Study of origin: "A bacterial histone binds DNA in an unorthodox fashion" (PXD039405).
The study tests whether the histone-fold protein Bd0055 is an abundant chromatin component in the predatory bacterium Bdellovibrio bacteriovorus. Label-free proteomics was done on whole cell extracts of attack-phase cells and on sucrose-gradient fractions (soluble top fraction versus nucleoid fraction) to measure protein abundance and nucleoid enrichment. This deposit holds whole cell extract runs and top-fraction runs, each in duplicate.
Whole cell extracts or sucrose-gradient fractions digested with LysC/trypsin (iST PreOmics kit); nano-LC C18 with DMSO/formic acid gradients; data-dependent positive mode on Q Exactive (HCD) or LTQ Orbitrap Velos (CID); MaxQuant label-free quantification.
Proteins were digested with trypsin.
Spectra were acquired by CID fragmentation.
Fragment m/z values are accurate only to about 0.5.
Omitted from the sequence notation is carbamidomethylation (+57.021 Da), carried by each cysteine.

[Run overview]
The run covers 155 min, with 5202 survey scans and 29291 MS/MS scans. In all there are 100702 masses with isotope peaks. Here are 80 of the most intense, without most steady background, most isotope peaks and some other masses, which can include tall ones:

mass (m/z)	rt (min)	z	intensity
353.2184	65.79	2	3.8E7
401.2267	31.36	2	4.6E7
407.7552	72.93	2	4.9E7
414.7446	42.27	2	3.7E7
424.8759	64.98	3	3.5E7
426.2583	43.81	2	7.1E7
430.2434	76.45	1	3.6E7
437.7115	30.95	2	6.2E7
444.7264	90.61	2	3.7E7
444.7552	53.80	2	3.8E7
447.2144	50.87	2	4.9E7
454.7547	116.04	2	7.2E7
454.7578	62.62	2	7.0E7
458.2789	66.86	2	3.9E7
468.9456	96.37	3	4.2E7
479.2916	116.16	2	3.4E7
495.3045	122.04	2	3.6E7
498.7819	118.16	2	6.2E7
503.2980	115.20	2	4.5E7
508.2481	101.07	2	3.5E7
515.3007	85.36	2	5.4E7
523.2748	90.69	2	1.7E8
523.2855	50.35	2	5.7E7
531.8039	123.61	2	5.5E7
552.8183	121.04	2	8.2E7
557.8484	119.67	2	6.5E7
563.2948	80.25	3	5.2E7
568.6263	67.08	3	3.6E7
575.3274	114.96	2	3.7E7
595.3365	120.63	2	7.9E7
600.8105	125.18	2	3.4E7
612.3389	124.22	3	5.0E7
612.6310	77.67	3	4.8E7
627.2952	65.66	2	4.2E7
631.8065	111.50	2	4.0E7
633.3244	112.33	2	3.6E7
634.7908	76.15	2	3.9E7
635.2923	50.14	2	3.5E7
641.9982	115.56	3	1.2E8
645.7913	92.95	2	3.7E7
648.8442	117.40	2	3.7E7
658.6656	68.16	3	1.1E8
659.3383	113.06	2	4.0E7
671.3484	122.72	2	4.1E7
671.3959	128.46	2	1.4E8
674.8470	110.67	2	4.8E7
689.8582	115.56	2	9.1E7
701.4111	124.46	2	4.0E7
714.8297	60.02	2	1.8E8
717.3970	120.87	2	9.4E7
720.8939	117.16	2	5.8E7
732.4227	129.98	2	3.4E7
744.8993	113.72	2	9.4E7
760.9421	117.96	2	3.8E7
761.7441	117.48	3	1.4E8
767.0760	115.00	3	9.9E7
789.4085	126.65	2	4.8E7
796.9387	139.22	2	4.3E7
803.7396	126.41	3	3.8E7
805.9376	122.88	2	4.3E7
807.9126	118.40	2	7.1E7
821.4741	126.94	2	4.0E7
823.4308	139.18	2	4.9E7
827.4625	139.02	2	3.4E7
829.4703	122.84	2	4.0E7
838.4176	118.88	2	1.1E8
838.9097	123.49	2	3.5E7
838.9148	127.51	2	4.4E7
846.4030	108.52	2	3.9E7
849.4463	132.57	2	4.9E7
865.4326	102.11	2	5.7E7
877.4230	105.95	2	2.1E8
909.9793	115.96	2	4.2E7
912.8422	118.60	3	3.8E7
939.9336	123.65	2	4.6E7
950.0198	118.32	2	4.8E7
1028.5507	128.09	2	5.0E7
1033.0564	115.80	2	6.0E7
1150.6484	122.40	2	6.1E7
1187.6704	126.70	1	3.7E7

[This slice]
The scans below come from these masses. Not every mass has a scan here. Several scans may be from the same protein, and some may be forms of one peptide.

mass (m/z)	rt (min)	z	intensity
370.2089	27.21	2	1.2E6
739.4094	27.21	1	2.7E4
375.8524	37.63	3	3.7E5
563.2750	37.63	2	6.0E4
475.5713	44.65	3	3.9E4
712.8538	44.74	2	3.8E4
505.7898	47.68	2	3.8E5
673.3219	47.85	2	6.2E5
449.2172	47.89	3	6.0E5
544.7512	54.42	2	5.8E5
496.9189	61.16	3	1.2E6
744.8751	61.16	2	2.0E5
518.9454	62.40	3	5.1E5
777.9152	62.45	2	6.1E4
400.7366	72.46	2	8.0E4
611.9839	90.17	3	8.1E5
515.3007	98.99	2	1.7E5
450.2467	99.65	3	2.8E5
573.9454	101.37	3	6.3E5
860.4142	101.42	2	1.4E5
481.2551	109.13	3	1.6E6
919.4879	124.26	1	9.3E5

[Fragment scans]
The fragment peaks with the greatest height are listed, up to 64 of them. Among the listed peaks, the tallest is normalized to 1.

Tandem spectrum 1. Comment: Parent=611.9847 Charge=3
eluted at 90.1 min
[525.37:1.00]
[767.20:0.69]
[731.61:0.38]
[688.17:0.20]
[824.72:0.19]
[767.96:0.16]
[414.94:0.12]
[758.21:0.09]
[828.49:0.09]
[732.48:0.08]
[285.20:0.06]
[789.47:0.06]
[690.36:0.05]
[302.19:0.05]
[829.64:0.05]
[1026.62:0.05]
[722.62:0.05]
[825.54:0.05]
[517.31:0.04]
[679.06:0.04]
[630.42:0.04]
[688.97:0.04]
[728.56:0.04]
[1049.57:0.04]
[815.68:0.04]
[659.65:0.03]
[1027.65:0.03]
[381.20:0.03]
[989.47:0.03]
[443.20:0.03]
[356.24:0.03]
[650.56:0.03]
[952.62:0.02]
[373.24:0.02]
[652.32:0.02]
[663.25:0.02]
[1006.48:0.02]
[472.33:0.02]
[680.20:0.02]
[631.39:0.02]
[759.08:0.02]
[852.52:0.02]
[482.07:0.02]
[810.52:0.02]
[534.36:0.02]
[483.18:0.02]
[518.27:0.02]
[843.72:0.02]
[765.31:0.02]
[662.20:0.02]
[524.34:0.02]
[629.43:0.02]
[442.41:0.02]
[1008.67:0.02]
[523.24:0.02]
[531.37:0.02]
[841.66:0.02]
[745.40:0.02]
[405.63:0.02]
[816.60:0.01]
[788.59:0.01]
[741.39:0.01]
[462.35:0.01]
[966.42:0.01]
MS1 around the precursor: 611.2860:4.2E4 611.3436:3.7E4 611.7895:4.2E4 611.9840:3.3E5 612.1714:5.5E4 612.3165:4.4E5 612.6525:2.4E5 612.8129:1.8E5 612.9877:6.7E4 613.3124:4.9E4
Rank 1: WDASGYKPTPTIVEAAK (0.99)
Annotated peaks:
* 302.19 = b2
* 373.24 = b3
* 414.94 = y8++
* 630.42 = y6
* 631.39 = y6 M+1
* 652.32 = a6
* 688.17 = y13++
* 731.61 = y14++ or y7
* 758.21 = y15-H2O++
* 767.20 = y15++
* 824.72 = y16++
* 828.49 = y8
* 829.64 = y8 M+1
* 989.47 = b9-NH3
* 1006.48 = b9
* 1026.62 = y10
* 1027.65 = y10 M+1

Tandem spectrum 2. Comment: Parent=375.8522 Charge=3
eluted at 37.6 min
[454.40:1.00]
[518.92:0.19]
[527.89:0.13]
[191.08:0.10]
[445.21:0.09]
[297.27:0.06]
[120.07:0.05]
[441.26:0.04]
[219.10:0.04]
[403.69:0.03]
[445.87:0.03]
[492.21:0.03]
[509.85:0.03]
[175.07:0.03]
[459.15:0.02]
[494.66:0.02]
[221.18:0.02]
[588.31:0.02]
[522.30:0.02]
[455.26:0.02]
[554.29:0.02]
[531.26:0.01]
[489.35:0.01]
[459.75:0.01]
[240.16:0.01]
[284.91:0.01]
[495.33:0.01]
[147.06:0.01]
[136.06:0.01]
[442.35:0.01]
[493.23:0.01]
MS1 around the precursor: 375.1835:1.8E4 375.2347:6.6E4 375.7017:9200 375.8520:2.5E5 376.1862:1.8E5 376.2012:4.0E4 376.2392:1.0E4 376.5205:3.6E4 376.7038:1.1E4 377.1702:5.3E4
Rank 1: AFTDHLHER (0.99)
Annotated peaks:
* 120.07 = F immonium
* 175.07 = y1
* 191.08 = a2
* 219.10 = b2
* 221.18 = y3++
* 403.69 = y6++
* 441.26 = y3
* 442.35 = y3 M+1
* 445.21 = y7-H2O++
* 454.40 = y7++
* 518.92 = y8-H2O++
* 527.89 = y8++

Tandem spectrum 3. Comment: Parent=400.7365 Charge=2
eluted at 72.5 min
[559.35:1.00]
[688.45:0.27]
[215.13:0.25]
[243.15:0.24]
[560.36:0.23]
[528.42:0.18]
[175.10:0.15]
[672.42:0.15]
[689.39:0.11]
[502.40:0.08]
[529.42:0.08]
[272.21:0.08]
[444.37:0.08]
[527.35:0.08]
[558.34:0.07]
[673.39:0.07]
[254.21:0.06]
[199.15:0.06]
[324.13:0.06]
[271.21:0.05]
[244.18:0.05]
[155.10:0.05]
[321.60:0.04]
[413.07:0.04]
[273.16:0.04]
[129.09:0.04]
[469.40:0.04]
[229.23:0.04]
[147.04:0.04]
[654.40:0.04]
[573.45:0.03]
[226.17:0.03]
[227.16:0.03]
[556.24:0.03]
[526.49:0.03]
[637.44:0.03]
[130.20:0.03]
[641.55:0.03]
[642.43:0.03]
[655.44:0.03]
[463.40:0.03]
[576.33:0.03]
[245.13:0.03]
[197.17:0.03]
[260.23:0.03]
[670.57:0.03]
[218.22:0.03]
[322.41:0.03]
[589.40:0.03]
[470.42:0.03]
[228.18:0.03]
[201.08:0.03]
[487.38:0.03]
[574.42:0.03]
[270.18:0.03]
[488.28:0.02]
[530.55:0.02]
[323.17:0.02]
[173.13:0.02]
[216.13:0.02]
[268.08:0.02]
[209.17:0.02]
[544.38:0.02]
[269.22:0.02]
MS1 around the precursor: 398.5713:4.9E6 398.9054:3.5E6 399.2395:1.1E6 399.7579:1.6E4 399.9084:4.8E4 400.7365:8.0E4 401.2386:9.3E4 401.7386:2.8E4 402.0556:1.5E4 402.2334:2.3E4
Rank 1: EIRASPK (0.35); or KNAKDPK (0.25); or none of these (0.40)
Different peptides fit this precursor.
Annotated peaks for the first candidate:
* 147.04 = y1
* 215.13 = a2
* 243.15 = b2
* 558.34 = y5

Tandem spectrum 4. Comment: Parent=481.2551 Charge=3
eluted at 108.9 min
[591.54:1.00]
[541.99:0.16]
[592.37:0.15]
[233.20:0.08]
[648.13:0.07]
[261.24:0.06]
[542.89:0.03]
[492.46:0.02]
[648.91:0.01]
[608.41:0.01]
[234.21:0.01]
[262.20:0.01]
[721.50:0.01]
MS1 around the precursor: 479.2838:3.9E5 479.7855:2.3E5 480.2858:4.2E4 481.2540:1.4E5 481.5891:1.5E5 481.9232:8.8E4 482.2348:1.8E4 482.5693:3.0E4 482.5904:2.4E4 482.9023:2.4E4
Rank 1: INHNELLSYPNK (0.60); or none of these (0.40)
Annotated peaks:
* 261.24 = y2
* 591.54 = b10++

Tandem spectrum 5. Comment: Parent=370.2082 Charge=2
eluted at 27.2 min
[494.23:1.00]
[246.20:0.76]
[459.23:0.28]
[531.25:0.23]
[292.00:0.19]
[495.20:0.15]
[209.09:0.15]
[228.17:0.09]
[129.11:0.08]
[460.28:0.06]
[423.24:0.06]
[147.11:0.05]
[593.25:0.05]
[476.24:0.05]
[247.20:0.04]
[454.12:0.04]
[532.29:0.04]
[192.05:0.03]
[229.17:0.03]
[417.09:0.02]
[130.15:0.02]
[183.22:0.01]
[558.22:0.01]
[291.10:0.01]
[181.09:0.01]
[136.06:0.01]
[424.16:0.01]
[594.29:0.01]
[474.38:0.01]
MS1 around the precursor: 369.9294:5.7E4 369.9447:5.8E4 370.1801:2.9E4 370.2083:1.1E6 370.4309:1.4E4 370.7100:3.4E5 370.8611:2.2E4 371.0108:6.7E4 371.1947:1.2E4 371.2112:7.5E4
Rank 1: AHGLDVK (0.98)
Annotated peaks:
* 129.11 = y1-H2O
* 147.11 = y1
* 181.09 = a2
* 192.05 = b2-NH3
* 209.09 = b2
* 228.17 = y2-H2O
* 246.20 = y2
* 476.24 = b5-H2O
* 494.23 = b5
* 495.20 = b5 M+1
* 531.25 = y5
* 532.29 = y5 M+1
* 593.25 = b6
* 594.29 = b6 M+1

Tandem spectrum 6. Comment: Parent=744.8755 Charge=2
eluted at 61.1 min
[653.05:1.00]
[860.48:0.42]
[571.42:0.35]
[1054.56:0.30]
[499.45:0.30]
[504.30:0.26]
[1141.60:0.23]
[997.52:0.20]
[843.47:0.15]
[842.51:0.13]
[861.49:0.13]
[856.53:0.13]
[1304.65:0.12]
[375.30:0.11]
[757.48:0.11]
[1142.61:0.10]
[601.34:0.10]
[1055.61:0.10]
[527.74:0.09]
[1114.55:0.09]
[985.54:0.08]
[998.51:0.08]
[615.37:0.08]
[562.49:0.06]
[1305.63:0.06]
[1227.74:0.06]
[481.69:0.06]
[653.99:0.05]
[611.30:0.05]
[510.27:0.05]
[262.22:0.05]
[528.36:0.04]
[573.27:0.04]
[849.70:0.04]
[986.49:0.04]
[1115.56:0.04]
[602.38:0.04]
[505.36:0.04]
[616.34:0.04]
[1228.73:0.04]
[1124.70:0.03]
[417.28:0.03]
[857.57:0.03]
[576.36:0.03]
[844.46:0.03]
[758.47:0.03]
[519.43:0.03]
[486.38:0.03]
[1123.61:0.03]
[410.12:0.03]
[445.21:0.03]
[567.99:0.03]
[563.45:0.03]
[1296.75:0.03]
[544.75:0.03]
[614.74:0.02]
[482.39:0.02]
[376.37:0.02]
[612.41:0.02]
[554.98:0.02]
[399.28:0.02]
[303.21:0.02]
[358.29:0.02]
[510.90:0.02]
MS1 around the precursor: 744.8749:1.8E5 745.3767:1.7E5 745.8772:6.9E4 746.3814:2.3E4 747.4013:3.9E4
Rank 1: ALYSGHQVEEISR (0.99)
Annotated peaks:
* 262.22 = y2
* 358.29 = y3-NH3
* 375.30 = y3
* 376.37 = y3 M+1
* 417.28 = b4-H2O
* 486.38 = y4-H2O
* 499.45 = y8++
* 504.30 = y4
* 505.36 = y4 M+1
* 527.74 = y9++
* 571.42 = y10++
* 601.34 = a6
* 611.30 = b6-H2O
* 612.41 = b6-H2O M+1
* 615.37 = y5-H2O
* 653.05 = y11++
* 757.48 = b7
* 758.47 = b7 M+1
* 842.51 = y7-H2O
* 843.47 = y7-NH3
* 844.46 = y7-NH3 M+1
* 856.53 = b8
* 857.57 = b8 M+1
* 860.48 = y7
* 861.49 = y7 M+1
* 985.54 = b9
* 986.49 = b9 M+1
* 997.52 = y8
* 998.51 = y8 M+1
* 1054.56 = y9
* 1055.61 = y9 M+1
* 1114.55 = b10
* 1115.56 = b10 M+1
* 1123.61 = y10-H2O
* 1141.60 = y10
* 1142.61 = y10 M+1
* 1227.74 = b11
* 1228.73 = b11 M+1
* 1296.75 = b12-H2O
* 1304.65 = y11
* 1305.63 = y11 M+1

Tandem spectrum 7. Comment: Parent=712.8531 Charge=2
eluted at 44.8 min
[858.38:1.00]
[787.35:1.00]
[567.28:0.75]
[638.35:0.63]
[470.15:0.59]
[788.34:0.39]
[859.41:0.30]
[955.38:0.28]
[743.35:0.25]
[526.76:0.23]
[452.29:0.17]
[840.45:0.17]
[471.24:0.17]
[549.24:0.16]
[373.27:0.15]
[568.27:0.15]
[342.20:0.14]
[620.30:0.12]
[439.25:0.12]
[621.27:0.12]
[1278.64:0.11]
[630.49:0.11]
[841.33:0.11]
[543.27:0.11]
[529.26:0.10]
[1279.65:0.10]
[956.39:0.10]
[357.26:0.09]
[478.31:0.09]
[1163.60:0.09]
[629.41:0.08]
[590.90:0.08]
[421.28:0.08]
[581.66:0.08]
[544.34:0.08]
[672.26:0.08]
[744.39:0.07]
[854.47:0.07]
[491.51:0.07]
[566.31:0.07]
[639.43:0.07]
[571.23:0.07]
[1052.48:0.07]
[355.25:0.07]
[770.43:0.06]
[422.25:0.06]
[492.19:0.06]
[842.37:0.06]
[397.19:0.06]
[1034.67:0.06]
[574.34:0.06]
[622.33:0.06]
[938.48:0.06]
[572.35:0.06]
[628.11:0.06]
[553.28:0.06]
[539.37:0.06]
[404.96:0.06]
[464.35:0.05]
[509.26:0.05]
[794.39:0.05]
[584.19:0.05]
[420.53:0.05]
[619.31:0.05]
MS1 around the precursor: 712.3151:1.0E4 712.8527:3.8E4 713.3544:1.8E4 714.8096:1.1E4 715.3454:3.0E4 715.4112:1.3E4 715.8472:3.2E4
Rank 1: DEGLRTDAPPPEK (0.99)
Annotated peaks:
* 355.25 = y3-H2O
* 373.27 = y3
* 397.19 = b4-H2O
* 452.29 = y4-H2O
* 470.15 = y4
* 471.24 = y4 M+1
* 478.31 = b9++
* 526.76 = b10++
* 543.27 = a5
* 549.24 = y5-H2O
* 553.28 = b5-H2O
* 567.28 = y5
* 568.27 = y5 M+1
* 571.23 = b5
* 590.90 = y11++
* 620.30 = y6-H2O
* 638.35 = y6
* 639.43 = y6 M+1
* 672.26 = b6
* 770.43 = b7-NH3
* 787.35 = b7
* 788.34 = b7 M+1
* 840.45 = b8-H2O
* 854.47 = y8
* 858.38 = b8
* 859.41 = b8 M+1
* 938.48 = b9-NH3
* 955.38 = b9
* 956.39 = b9 M+1
* 1052.48 = b10
* 1163.60 = y11-NH3
* 1278.64 = b12
* 1279.65 = b12 M+1

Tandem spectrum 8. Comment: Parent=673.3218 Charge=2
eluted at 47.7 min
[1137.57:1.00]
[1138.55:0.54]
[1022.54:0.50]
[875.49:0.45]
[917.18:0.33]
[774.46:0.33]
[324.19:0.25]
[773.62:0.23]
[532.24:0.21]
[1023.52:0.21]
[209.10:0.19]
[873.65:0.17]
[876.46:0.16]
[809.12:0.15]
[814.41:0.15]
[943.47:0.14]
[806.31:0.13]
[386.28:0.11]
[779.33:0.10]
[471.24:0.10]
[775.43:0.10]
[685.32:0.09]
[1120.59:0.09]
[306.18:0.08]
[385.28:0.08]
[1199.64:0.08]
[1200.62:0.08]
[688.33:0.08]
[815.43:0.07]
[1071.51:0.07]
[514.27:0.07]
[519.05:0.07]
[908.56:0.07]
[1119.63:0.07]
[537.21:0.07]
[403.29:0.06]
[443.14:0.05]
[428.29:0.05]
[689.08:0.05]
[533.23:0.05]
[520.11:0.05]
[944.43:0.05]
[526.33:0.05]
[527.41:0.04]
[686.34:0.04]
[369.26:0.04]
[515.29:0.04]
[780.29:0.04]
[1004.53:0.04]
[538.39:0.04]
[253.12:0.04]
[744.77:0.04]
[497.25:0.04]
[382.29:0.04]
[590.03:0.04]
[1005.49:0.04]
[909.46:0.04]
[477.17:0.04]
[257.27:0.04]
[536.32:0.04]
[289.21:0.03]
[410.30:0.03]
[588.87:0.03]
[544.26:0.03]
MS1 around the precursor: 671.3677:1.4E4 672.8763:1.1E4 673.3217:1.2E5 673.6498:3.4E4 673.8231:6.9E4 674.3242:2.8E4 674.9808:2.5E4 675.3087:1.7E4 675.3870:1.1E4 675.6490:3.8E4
Rank 1: AHDFTLEEQQK (0.99)
Annotated peaks:
* 209.10 = b2
* 257.27 = y2-H2O
* 306.18 = b3-H2O
* 324.19 = b3
* 385.28 = y3-H2O
* 386.28 = y3-NH3
* 403.29 = y3
* 443.14 = a4
* 471.24 = b4
* 514.27 = y4-H2O
* 532.24 = y4
* 533.23 = y4 M+1
* 544.26 = a5
* 685.32 = b6
* 686.34 = b6 M+1
* 774.46 = y6
* 775.43 = y6 M+1
* 814.41 = b7
* 815.43 = b7 M+1
* 875.49 = y7
* 876.46 = y7 M+1
* 943.47 = b8
* 944.43 = b8 M+1
* 1004.53 = y8-H2O
* 1022.54 = y8
* 1023.52 = y8 M+1
* 1071.51 = b9
* 1119.63 = y9-H2O
* 1120.59 = y9-NH3
* 1137.57 = y9
* 1138.55 = y9 M+1
* 1199.64 = b10

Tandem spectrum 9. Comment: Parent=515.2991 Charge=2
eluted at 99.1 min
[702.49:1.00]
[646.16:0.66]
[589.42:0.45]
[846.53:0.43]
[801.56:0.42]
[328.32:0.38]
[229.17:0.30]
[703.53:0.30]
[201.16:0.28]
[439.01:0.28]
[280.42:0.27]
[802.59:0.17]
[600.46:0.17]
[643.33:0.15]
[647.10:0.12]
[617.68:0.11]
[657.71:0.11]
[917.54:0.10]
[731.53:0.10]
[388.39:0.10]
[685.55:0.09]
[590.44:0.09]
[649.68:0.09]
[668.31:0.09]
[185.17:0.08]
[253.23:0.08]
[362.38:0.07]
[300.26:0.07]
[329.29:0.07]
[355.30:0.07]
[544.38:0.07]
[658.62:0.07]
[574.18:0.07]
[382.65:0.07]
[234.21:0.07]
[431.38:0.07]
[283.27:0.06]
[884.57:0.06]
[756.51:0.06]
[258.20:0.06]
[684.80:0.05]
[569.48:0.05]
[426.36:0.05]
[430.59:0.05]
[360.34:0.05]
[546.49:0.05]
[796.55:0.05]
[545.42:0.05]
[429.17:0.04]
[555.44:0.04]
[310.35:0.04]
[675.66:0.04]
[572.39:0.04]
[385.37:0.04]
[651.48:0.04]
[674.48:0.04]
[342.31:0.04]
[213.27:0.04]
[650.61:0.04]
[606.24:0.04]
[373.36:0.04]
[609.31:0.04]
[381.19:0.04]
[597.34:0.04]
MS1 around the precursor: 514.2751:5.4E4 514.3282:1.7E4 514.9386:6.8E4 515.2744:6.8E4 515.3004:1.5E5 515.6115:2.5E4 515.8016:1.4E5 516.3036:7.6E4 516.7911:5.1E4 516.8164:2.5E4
Rank 1: DLVLNLQSK (0.99)
Annotated peaks:
* 201.16 = a2
* 229.17 = b2
* 234.21 = y2
* 300.26 = a3
* 310.35 = b3-H2O
* 328.32 = b3
* 362.38 = y3
* 555.44 = b5
* 572.39 = y5-NH3
* 589.42 = y5
* 590.44 = y5 M+1
* 651.48 = b6-NH3
* 668.31 = b6
* 685.55 = y6-NH3
* 702.49 = y6
* 703.53 = y6 M+1
* 796.55 = b7
* 801.56 = y7
* 802.59 = y7 M+1

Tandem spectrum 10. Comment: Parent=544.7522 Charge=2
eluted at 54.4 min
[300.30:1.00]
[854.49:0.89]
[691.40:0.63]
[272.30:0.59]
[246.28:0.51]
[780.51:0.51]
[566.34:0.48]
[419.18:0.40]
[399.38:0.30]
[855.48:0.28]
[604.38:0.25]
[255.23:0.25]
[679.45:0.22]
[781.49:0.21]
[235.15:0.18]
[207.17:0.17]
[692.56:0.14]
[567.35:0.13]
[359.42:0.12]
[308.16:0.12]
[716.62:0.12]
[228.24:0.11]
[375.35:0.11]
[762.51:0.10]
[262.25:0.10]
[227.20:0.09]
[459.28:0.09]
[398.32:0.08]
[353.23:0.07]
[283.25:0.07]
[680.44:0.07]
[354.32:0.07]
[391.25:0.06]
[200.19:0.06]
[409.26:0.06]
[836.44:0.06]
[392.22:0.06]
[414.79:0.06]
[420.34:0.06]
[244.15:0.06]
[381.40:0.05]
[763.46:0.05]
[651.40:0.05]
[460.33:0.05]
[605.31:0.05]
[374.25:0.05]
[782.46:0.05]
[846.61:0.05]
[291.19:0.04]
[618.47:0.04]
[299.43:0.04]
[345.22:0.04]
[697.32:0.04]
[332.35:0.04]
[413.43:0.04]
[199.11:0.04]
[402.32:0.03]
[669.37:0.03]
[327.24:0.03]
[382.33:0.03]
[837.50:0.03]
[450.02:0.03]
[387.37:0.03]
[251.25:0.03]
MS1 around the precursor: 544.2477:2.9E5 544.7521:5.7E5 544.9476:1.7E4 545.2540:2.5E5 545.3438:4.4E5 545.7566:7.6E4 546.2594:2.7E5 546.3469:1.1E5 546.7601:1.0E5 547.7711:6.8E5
Rank 1: AYYSNDISR (0.98)
Annotated peaks:
* 207.17 = a2
* 235.15 = b2
* 244.15 = y2-H2O
* 262.25 = y2
* 375.35 = y3
* 398.32 = b3
* 604.38 = y5
* 605.31 = y5 M+1
* 691.40 = y6
* 692.56 = y6 M+1
* 697.32 = b6-NH3
* 836.44 = y7-H2O
* 854.49 = y7
* 855.48 = y7 M+1

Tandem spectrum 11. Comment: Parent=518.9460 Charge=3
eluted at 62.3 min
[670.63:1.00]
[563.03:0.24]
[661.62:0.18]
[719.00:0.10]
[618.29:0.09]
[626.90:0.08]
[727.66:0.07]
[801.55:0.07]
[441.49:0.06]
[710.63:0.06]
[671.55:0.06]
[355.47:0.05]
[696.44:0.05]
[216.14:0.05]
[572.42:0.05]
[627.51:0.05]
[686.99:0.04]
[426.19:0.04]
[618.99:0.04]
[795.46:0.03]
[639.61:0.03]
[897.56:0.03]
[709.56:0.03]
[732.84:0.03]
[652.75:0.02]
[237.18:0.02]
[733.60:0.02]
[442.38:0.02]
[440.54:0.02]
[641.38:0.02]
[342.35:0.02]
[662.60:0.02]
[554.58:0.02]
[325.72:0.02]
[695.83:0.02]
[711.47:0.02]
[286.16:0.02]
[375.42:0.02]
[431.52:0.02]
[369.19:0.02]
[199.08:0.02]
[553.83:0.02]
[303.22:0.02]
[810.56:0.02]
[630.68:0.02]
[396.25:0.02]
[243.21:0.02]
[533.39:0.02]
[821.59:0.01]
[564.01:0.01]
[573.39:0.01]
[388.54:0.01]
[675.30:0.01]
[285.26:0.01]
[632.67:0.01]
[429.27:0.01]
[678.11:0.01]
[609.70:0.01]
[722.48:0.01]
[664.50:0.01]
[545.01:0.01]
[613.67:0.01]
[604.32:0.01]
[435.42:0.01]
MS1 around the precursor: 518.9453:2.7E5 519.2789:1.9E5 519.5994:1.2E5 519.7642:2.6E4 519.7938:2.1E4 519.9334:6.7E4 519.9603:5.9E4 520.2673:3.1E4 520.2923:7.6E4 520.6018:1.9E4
Rank 1: TNSQNLSTHLQALK (0.99)
Annotated peaks:
* 216.14 = b2
* 355.47 = y6++
* 563.03 = y10++
* 572.42 = y5
* 573.39 = y5 M+1
* 618.29 = y11-H2O++ or y11-NH3++
* 626.90 = y11++
* 641.38 = b6-NH3
* 661.62 = y12-H2O++
* 670.63 = y12++
* 709.56 = y6
* 727.66 = y13++
* 897.56 = y8

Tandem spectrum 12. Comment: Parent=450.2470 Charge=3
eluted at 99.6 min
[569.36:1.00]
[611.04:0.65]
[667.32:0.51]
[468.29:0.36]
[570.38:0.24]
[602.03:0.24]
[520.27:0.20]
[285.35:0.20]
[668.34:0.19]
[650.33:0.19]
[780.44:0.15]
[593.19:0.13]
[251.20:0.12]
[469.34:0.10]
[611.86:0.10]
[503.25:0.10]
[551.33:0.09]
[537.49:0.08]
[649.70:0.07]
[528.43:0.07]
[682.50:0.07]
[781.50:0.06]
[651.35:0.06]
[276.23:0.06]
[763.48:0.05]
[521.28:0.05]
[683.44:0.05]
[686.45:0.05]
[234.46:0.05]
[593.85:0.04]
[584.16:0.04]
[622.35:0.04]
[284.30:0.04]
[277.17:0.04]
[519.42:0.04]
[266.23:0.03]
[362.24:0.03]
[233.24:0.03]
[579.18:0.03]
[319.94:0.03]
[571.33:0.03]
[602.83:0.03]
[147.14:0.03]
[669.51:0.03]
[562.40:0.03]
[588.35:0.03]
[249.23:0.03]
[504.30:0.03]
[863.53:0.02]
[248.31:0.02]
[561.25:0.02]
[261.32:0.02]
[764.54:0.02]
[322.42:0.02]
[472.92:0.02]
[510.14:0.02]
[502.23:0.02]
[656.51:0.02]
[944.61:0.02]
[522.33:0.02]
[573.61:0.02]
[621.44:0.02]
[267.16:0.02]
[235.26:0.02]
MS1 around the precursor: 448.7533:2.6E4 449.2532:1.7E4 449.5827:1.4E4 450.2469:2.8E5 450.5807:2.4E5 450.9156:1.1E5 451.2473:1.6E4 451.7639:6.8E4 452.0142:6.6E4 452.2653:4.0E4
Rank 1: KFEDFLTALHK (0.99)
Annotated peaks:
* 147.14 = y1
* 266.23 = y2-H2O
* 276.23 = b2
* 284.30 = y2
* 285.35 = y5++
* 468.29 = y4
* 469.34 = y4 M+1
* 472.92 = y8++
* 502.23 = b4-H2O
* 503.25 = b4-NH3
* 504.30 = b4-NH3 M+1
* 520.27 = b4
* 521.28 = b4 M+1
* 537.49 = y9++
* 551.33 = y5-H2O
* 569.36 = y5
* 570.38 = y5 M+1
* 602.03 = b10++ or y10-H2O++
* 611.04 = y10++
* 650.33 = b5-NH3
* 651.35 = b5-NH3 M+1
* 667.32 = b5
* 668.34 = b5 M+1
* 682.50 = y6
* 780.44 = b6
* 781.50 = b6 M+1
* 944.61 = y8

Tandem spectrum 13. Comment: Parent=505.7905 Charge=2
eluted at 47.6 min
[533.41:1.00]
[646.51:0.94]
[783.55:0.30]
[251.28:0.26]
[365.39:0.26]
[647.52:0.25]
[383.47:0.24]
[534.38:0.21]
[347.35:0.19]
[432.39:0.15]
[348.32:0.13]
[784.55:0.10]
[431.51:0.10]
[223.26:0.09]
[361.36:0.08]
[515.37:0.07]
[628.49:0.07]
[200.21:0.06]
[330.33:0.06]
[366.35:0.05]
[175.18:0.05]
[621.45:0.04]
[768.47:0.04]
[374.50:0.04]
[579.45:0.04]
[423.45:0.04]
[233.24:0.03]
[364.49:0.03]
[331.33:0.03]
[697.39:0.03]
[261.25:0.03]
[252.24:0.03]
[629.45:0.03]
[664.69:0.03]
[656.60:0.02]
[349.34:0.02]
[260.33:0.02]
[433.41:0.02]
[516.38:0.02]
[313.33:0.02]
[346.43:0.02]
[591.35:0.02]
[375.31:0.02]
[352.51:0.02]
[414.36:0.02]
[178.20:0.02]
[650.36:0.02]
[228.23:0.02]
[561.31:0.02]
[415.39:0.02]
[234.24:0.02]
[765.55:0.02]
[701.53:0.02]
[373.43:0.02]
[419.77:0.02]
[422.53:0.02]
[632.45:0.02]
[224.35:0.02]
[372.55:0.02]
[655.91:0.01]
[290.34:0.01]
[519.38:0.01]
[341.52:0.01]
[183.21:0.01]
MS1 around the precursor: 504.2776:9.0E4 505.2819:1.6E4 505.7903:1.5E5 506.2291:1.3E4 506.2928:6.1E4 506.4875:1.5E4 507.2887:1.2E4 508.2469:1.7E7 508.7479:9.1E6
Rank 1: NLHLTASVR (0.99)
Annotated peaks:
* 175.18 = y1
* 200.21 = a2
* 347.35 = b3-H2O
* 361.36 = y3
* 365.39 = b3
* 366.35 = b3 M+1
* 383.47 = y7-H2O++
* 432.39 = y4
* 433.41 = y4 M+1
* 515.37 = y5-H2O
* 533.41 = y5
* 534.38 = y5 M+1
* 579.45 = b5
* 628.49 = y6-H2O
* 646.51 = y6
* 647.52 = y6 M+1
* 783.55 = y7
* 784.55 = y7 M+1

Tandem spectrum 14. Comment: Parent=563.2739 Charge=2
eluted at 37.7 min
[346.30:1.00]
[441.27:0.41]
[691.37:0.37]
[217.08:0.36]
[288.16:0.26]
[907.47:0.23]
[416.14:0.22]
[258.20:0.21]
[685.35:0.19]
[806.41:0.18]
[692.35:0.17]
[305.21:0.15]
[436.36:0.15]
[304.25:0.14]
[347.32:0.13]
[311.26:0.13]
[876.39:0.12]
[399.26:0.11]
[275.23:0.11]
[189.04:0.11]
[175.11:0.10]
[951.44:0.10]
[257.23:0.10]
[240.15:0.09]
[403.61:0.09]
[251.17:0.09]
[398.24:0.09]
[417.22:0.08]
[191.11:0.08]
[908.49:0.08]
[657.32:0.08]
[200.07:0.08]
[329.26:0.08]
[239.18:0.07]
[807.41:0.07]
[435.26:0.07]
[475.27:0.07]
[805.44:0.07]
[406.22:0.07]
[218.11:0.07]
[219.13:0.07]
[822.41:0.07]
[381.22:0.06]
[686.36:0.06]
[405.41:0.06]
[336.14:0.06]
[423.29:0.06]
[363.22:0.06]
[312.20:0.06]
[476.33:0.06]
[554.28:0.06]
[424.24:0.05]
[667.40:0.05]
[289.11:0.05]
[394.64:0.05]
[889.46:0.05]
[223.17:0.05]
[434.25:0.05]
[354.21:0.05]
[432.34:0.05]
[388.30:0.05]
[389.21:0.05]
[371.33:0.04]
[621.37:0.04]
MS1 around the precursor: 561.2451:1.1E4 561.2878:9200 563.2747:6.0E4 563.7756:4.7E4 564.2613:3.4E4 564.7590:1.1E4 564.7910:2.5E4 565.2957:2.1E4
The same neutral mass as scan 2, in a different charge state and at about the same time. Recurring here: that scan's b2, y1 and y3.
Rank 1: AFTDHLHER (0.99)
Annotated peaks:
* 175.11 = y1
* 191.11 = a2
* 219.13 = b2
* 304.25 = y2
* 346.30 = y5++
* 423.29 = y3-H2O
* 435.26 = b4
* 441.27 = y3
* 657.32 = a6
* 667.40 = b6-H2O
* 685.35 = b6
* 686.36 = b6 M+1
* 691.37 = y5
* 692.35 = y5 M+1
* 806.41 = y6
* 807.41 = y6 M+1
* 822.41 = b7
* 889.46 = y7-H2O
* 907.47 = y7
* 908.49 = y7 M+1
* 951.44 = b8

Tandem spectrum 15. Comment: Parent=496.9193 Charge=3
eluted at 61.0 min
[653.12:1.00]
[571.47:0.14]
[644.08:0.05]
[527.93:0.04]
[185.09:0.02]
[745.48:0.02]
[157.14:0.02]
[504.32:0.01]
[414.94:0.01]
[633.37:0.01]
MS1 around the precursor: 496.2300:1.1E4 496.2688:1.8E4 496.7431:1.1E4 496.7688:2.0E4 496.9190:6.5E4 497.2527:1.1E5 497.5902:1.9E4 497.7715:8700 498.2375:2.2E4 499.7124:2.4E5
Same neutral mass as scan 6, in a different charge state and at about the same time. Shared peaks include scan 6's y4, y9++, y10++ and y11++.
Rank 1: ALYSGHQVEEISR (0.90)
Annotated peaks:
* 185.09 = b2
* 504.32 = y4
* 527.93 = y9++
* 571.47 = y10++
* 633.37 = y5
* 644.08 = y11-H2O++
* 653.12 = y11++

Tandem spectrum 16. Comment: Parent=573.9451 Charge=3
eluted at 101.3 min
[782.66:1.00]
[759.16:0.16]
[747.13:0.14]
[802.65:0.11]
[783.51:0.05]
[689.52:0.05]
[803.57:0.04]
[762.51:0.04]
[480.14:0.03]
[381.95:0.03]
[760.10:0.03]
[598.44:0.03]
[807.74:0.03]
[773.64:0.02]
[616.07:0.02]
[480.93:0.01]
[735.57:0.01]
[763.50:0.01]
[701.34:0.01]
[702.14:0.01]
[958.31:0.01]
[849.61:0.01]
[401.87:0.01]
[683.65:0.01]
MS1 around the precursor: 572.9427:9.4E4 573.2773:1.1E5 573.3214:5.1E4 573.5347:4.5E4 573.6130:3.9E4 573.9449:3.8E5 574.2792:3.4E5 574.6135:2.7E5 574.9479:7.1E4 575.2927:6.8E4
Rank 1: GVADFDHSEPEYLIK (0.90)
Annotated peaks:
* 381.95 = y6++
* 616.07 = y10++
* 689.52 = y11++
* 747.13 = y12++
* 762.51 = y6
* 763.50 = y6 M+1
* 782.66 = y13++
* 958.31 = b9

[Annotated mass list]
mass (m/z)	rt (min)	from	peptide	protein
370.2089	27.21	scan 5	AHGLDVK	Schlafen group 3-like DNA/RNA helicase domain-containing protein (Q6MJU2)
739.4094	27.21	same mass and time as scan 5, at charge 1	AHGLDVK	Schlafen group 3-like DNA/RNA helicase domain-containing protein (Q6MJU2)
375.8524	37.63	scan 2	AFTDHLHER	glnD
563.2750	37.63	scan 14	AFTDHLHER	glnD
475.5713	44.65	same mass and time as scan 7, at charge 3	DEGLRTDAPPPEK	Schlafen group 3-like DNA/RNA helicase domain-containing protein (Q6MJU2)
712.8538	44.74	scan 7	DEGLRTDAPPPEK	Schlafen group 3-like DNA/RNA helicase domain-containing protein (Q6MJU2)
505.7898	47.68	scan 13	NLHLTASVR	Schlafen group 3-like DNA/RNA helicase domain-containing protein (Q6MJU2)
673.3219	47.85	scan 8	AHDFTLEEQQK	Schlafen group 3-like DNA/RNA helicase domain-containing protein (Q6MJU2)
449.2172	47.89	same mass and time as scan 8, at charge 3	AHDFTLEEQQK	Schlafen group 3-like DNA/RNA helicase domain-containing protein (Q6MJU2)
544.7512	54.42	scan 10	AYYSNDISR	Schlafen group 3-like DNA/RNA helicase domain-containing protein (Q6MJU2)
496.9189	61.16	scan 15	ALYSGHQVEEISR	Schlafen group 3-like DNA/RNA helicase domain-containing protein (Q6MJU2)
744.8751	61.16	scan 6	ALYSGHQVEEISR	Schlafen group 3-like DNA/RNA helicase domain-containing protein (Q6MJU2)
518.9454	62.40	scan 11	TNSQNLSTHLQALK	Schlafen group 3-like DNA/RNA helicase domain-containing protein (Q6MJU2)
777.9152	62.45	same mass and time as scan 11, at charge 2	TNSQNLSTHLQALK	Schlafen group 3-like DNA/RNA helicase domain-containing protein (Q6MJU2)
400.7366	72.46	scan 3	EIRASPK (only a guess)	-
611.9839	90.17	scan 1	WDASGYKPTPTIVEAAK	Schlafen group 3-like DNA/RNA helicase domain-containing protein (Q6MJU2)
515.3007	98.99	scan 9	DLVLNLQSK	glnD
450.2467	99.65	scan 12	KFEDFLTALHK	glnD
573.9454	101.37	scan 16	GVADFDHSEPEYLIK	Schlafen group 3-like DNA/RNA helicase domain-containing protein (Q6MJU2)
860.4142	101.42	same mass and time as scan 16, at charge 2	GVADFDHSEPEYLIK	Schlafen group 3-like DNA/RNA helicase domain-containing protein (Q6MJU2)
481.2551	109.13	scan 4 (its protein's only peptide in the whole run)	INHNELLSYPNK (uncertain)	fbaB, if the peptide is right (rests on one peptide)
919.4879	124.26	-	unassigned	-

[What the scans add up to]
- Scans 1, 5, 6, 7, 8, 10, 11, 13, 15 and 16: 9 peptides of Schlafen group 3-like DNA/RNA helicase domain-containing protein (Bd2676, Q6MJU2). These scans cover residues 4-12, 28-38, 150-163, 176-205, 318-330, 355-369, 443-451 and 522-528 of its 652 residues.
- Scans 2, 9, 12 and 14: 3 peptides of Protein-P-II uridylyltransferase (glnD, Q6MLQ2). These scans cover residues 94-102, 303-313 and 543-551 of its 769 residues.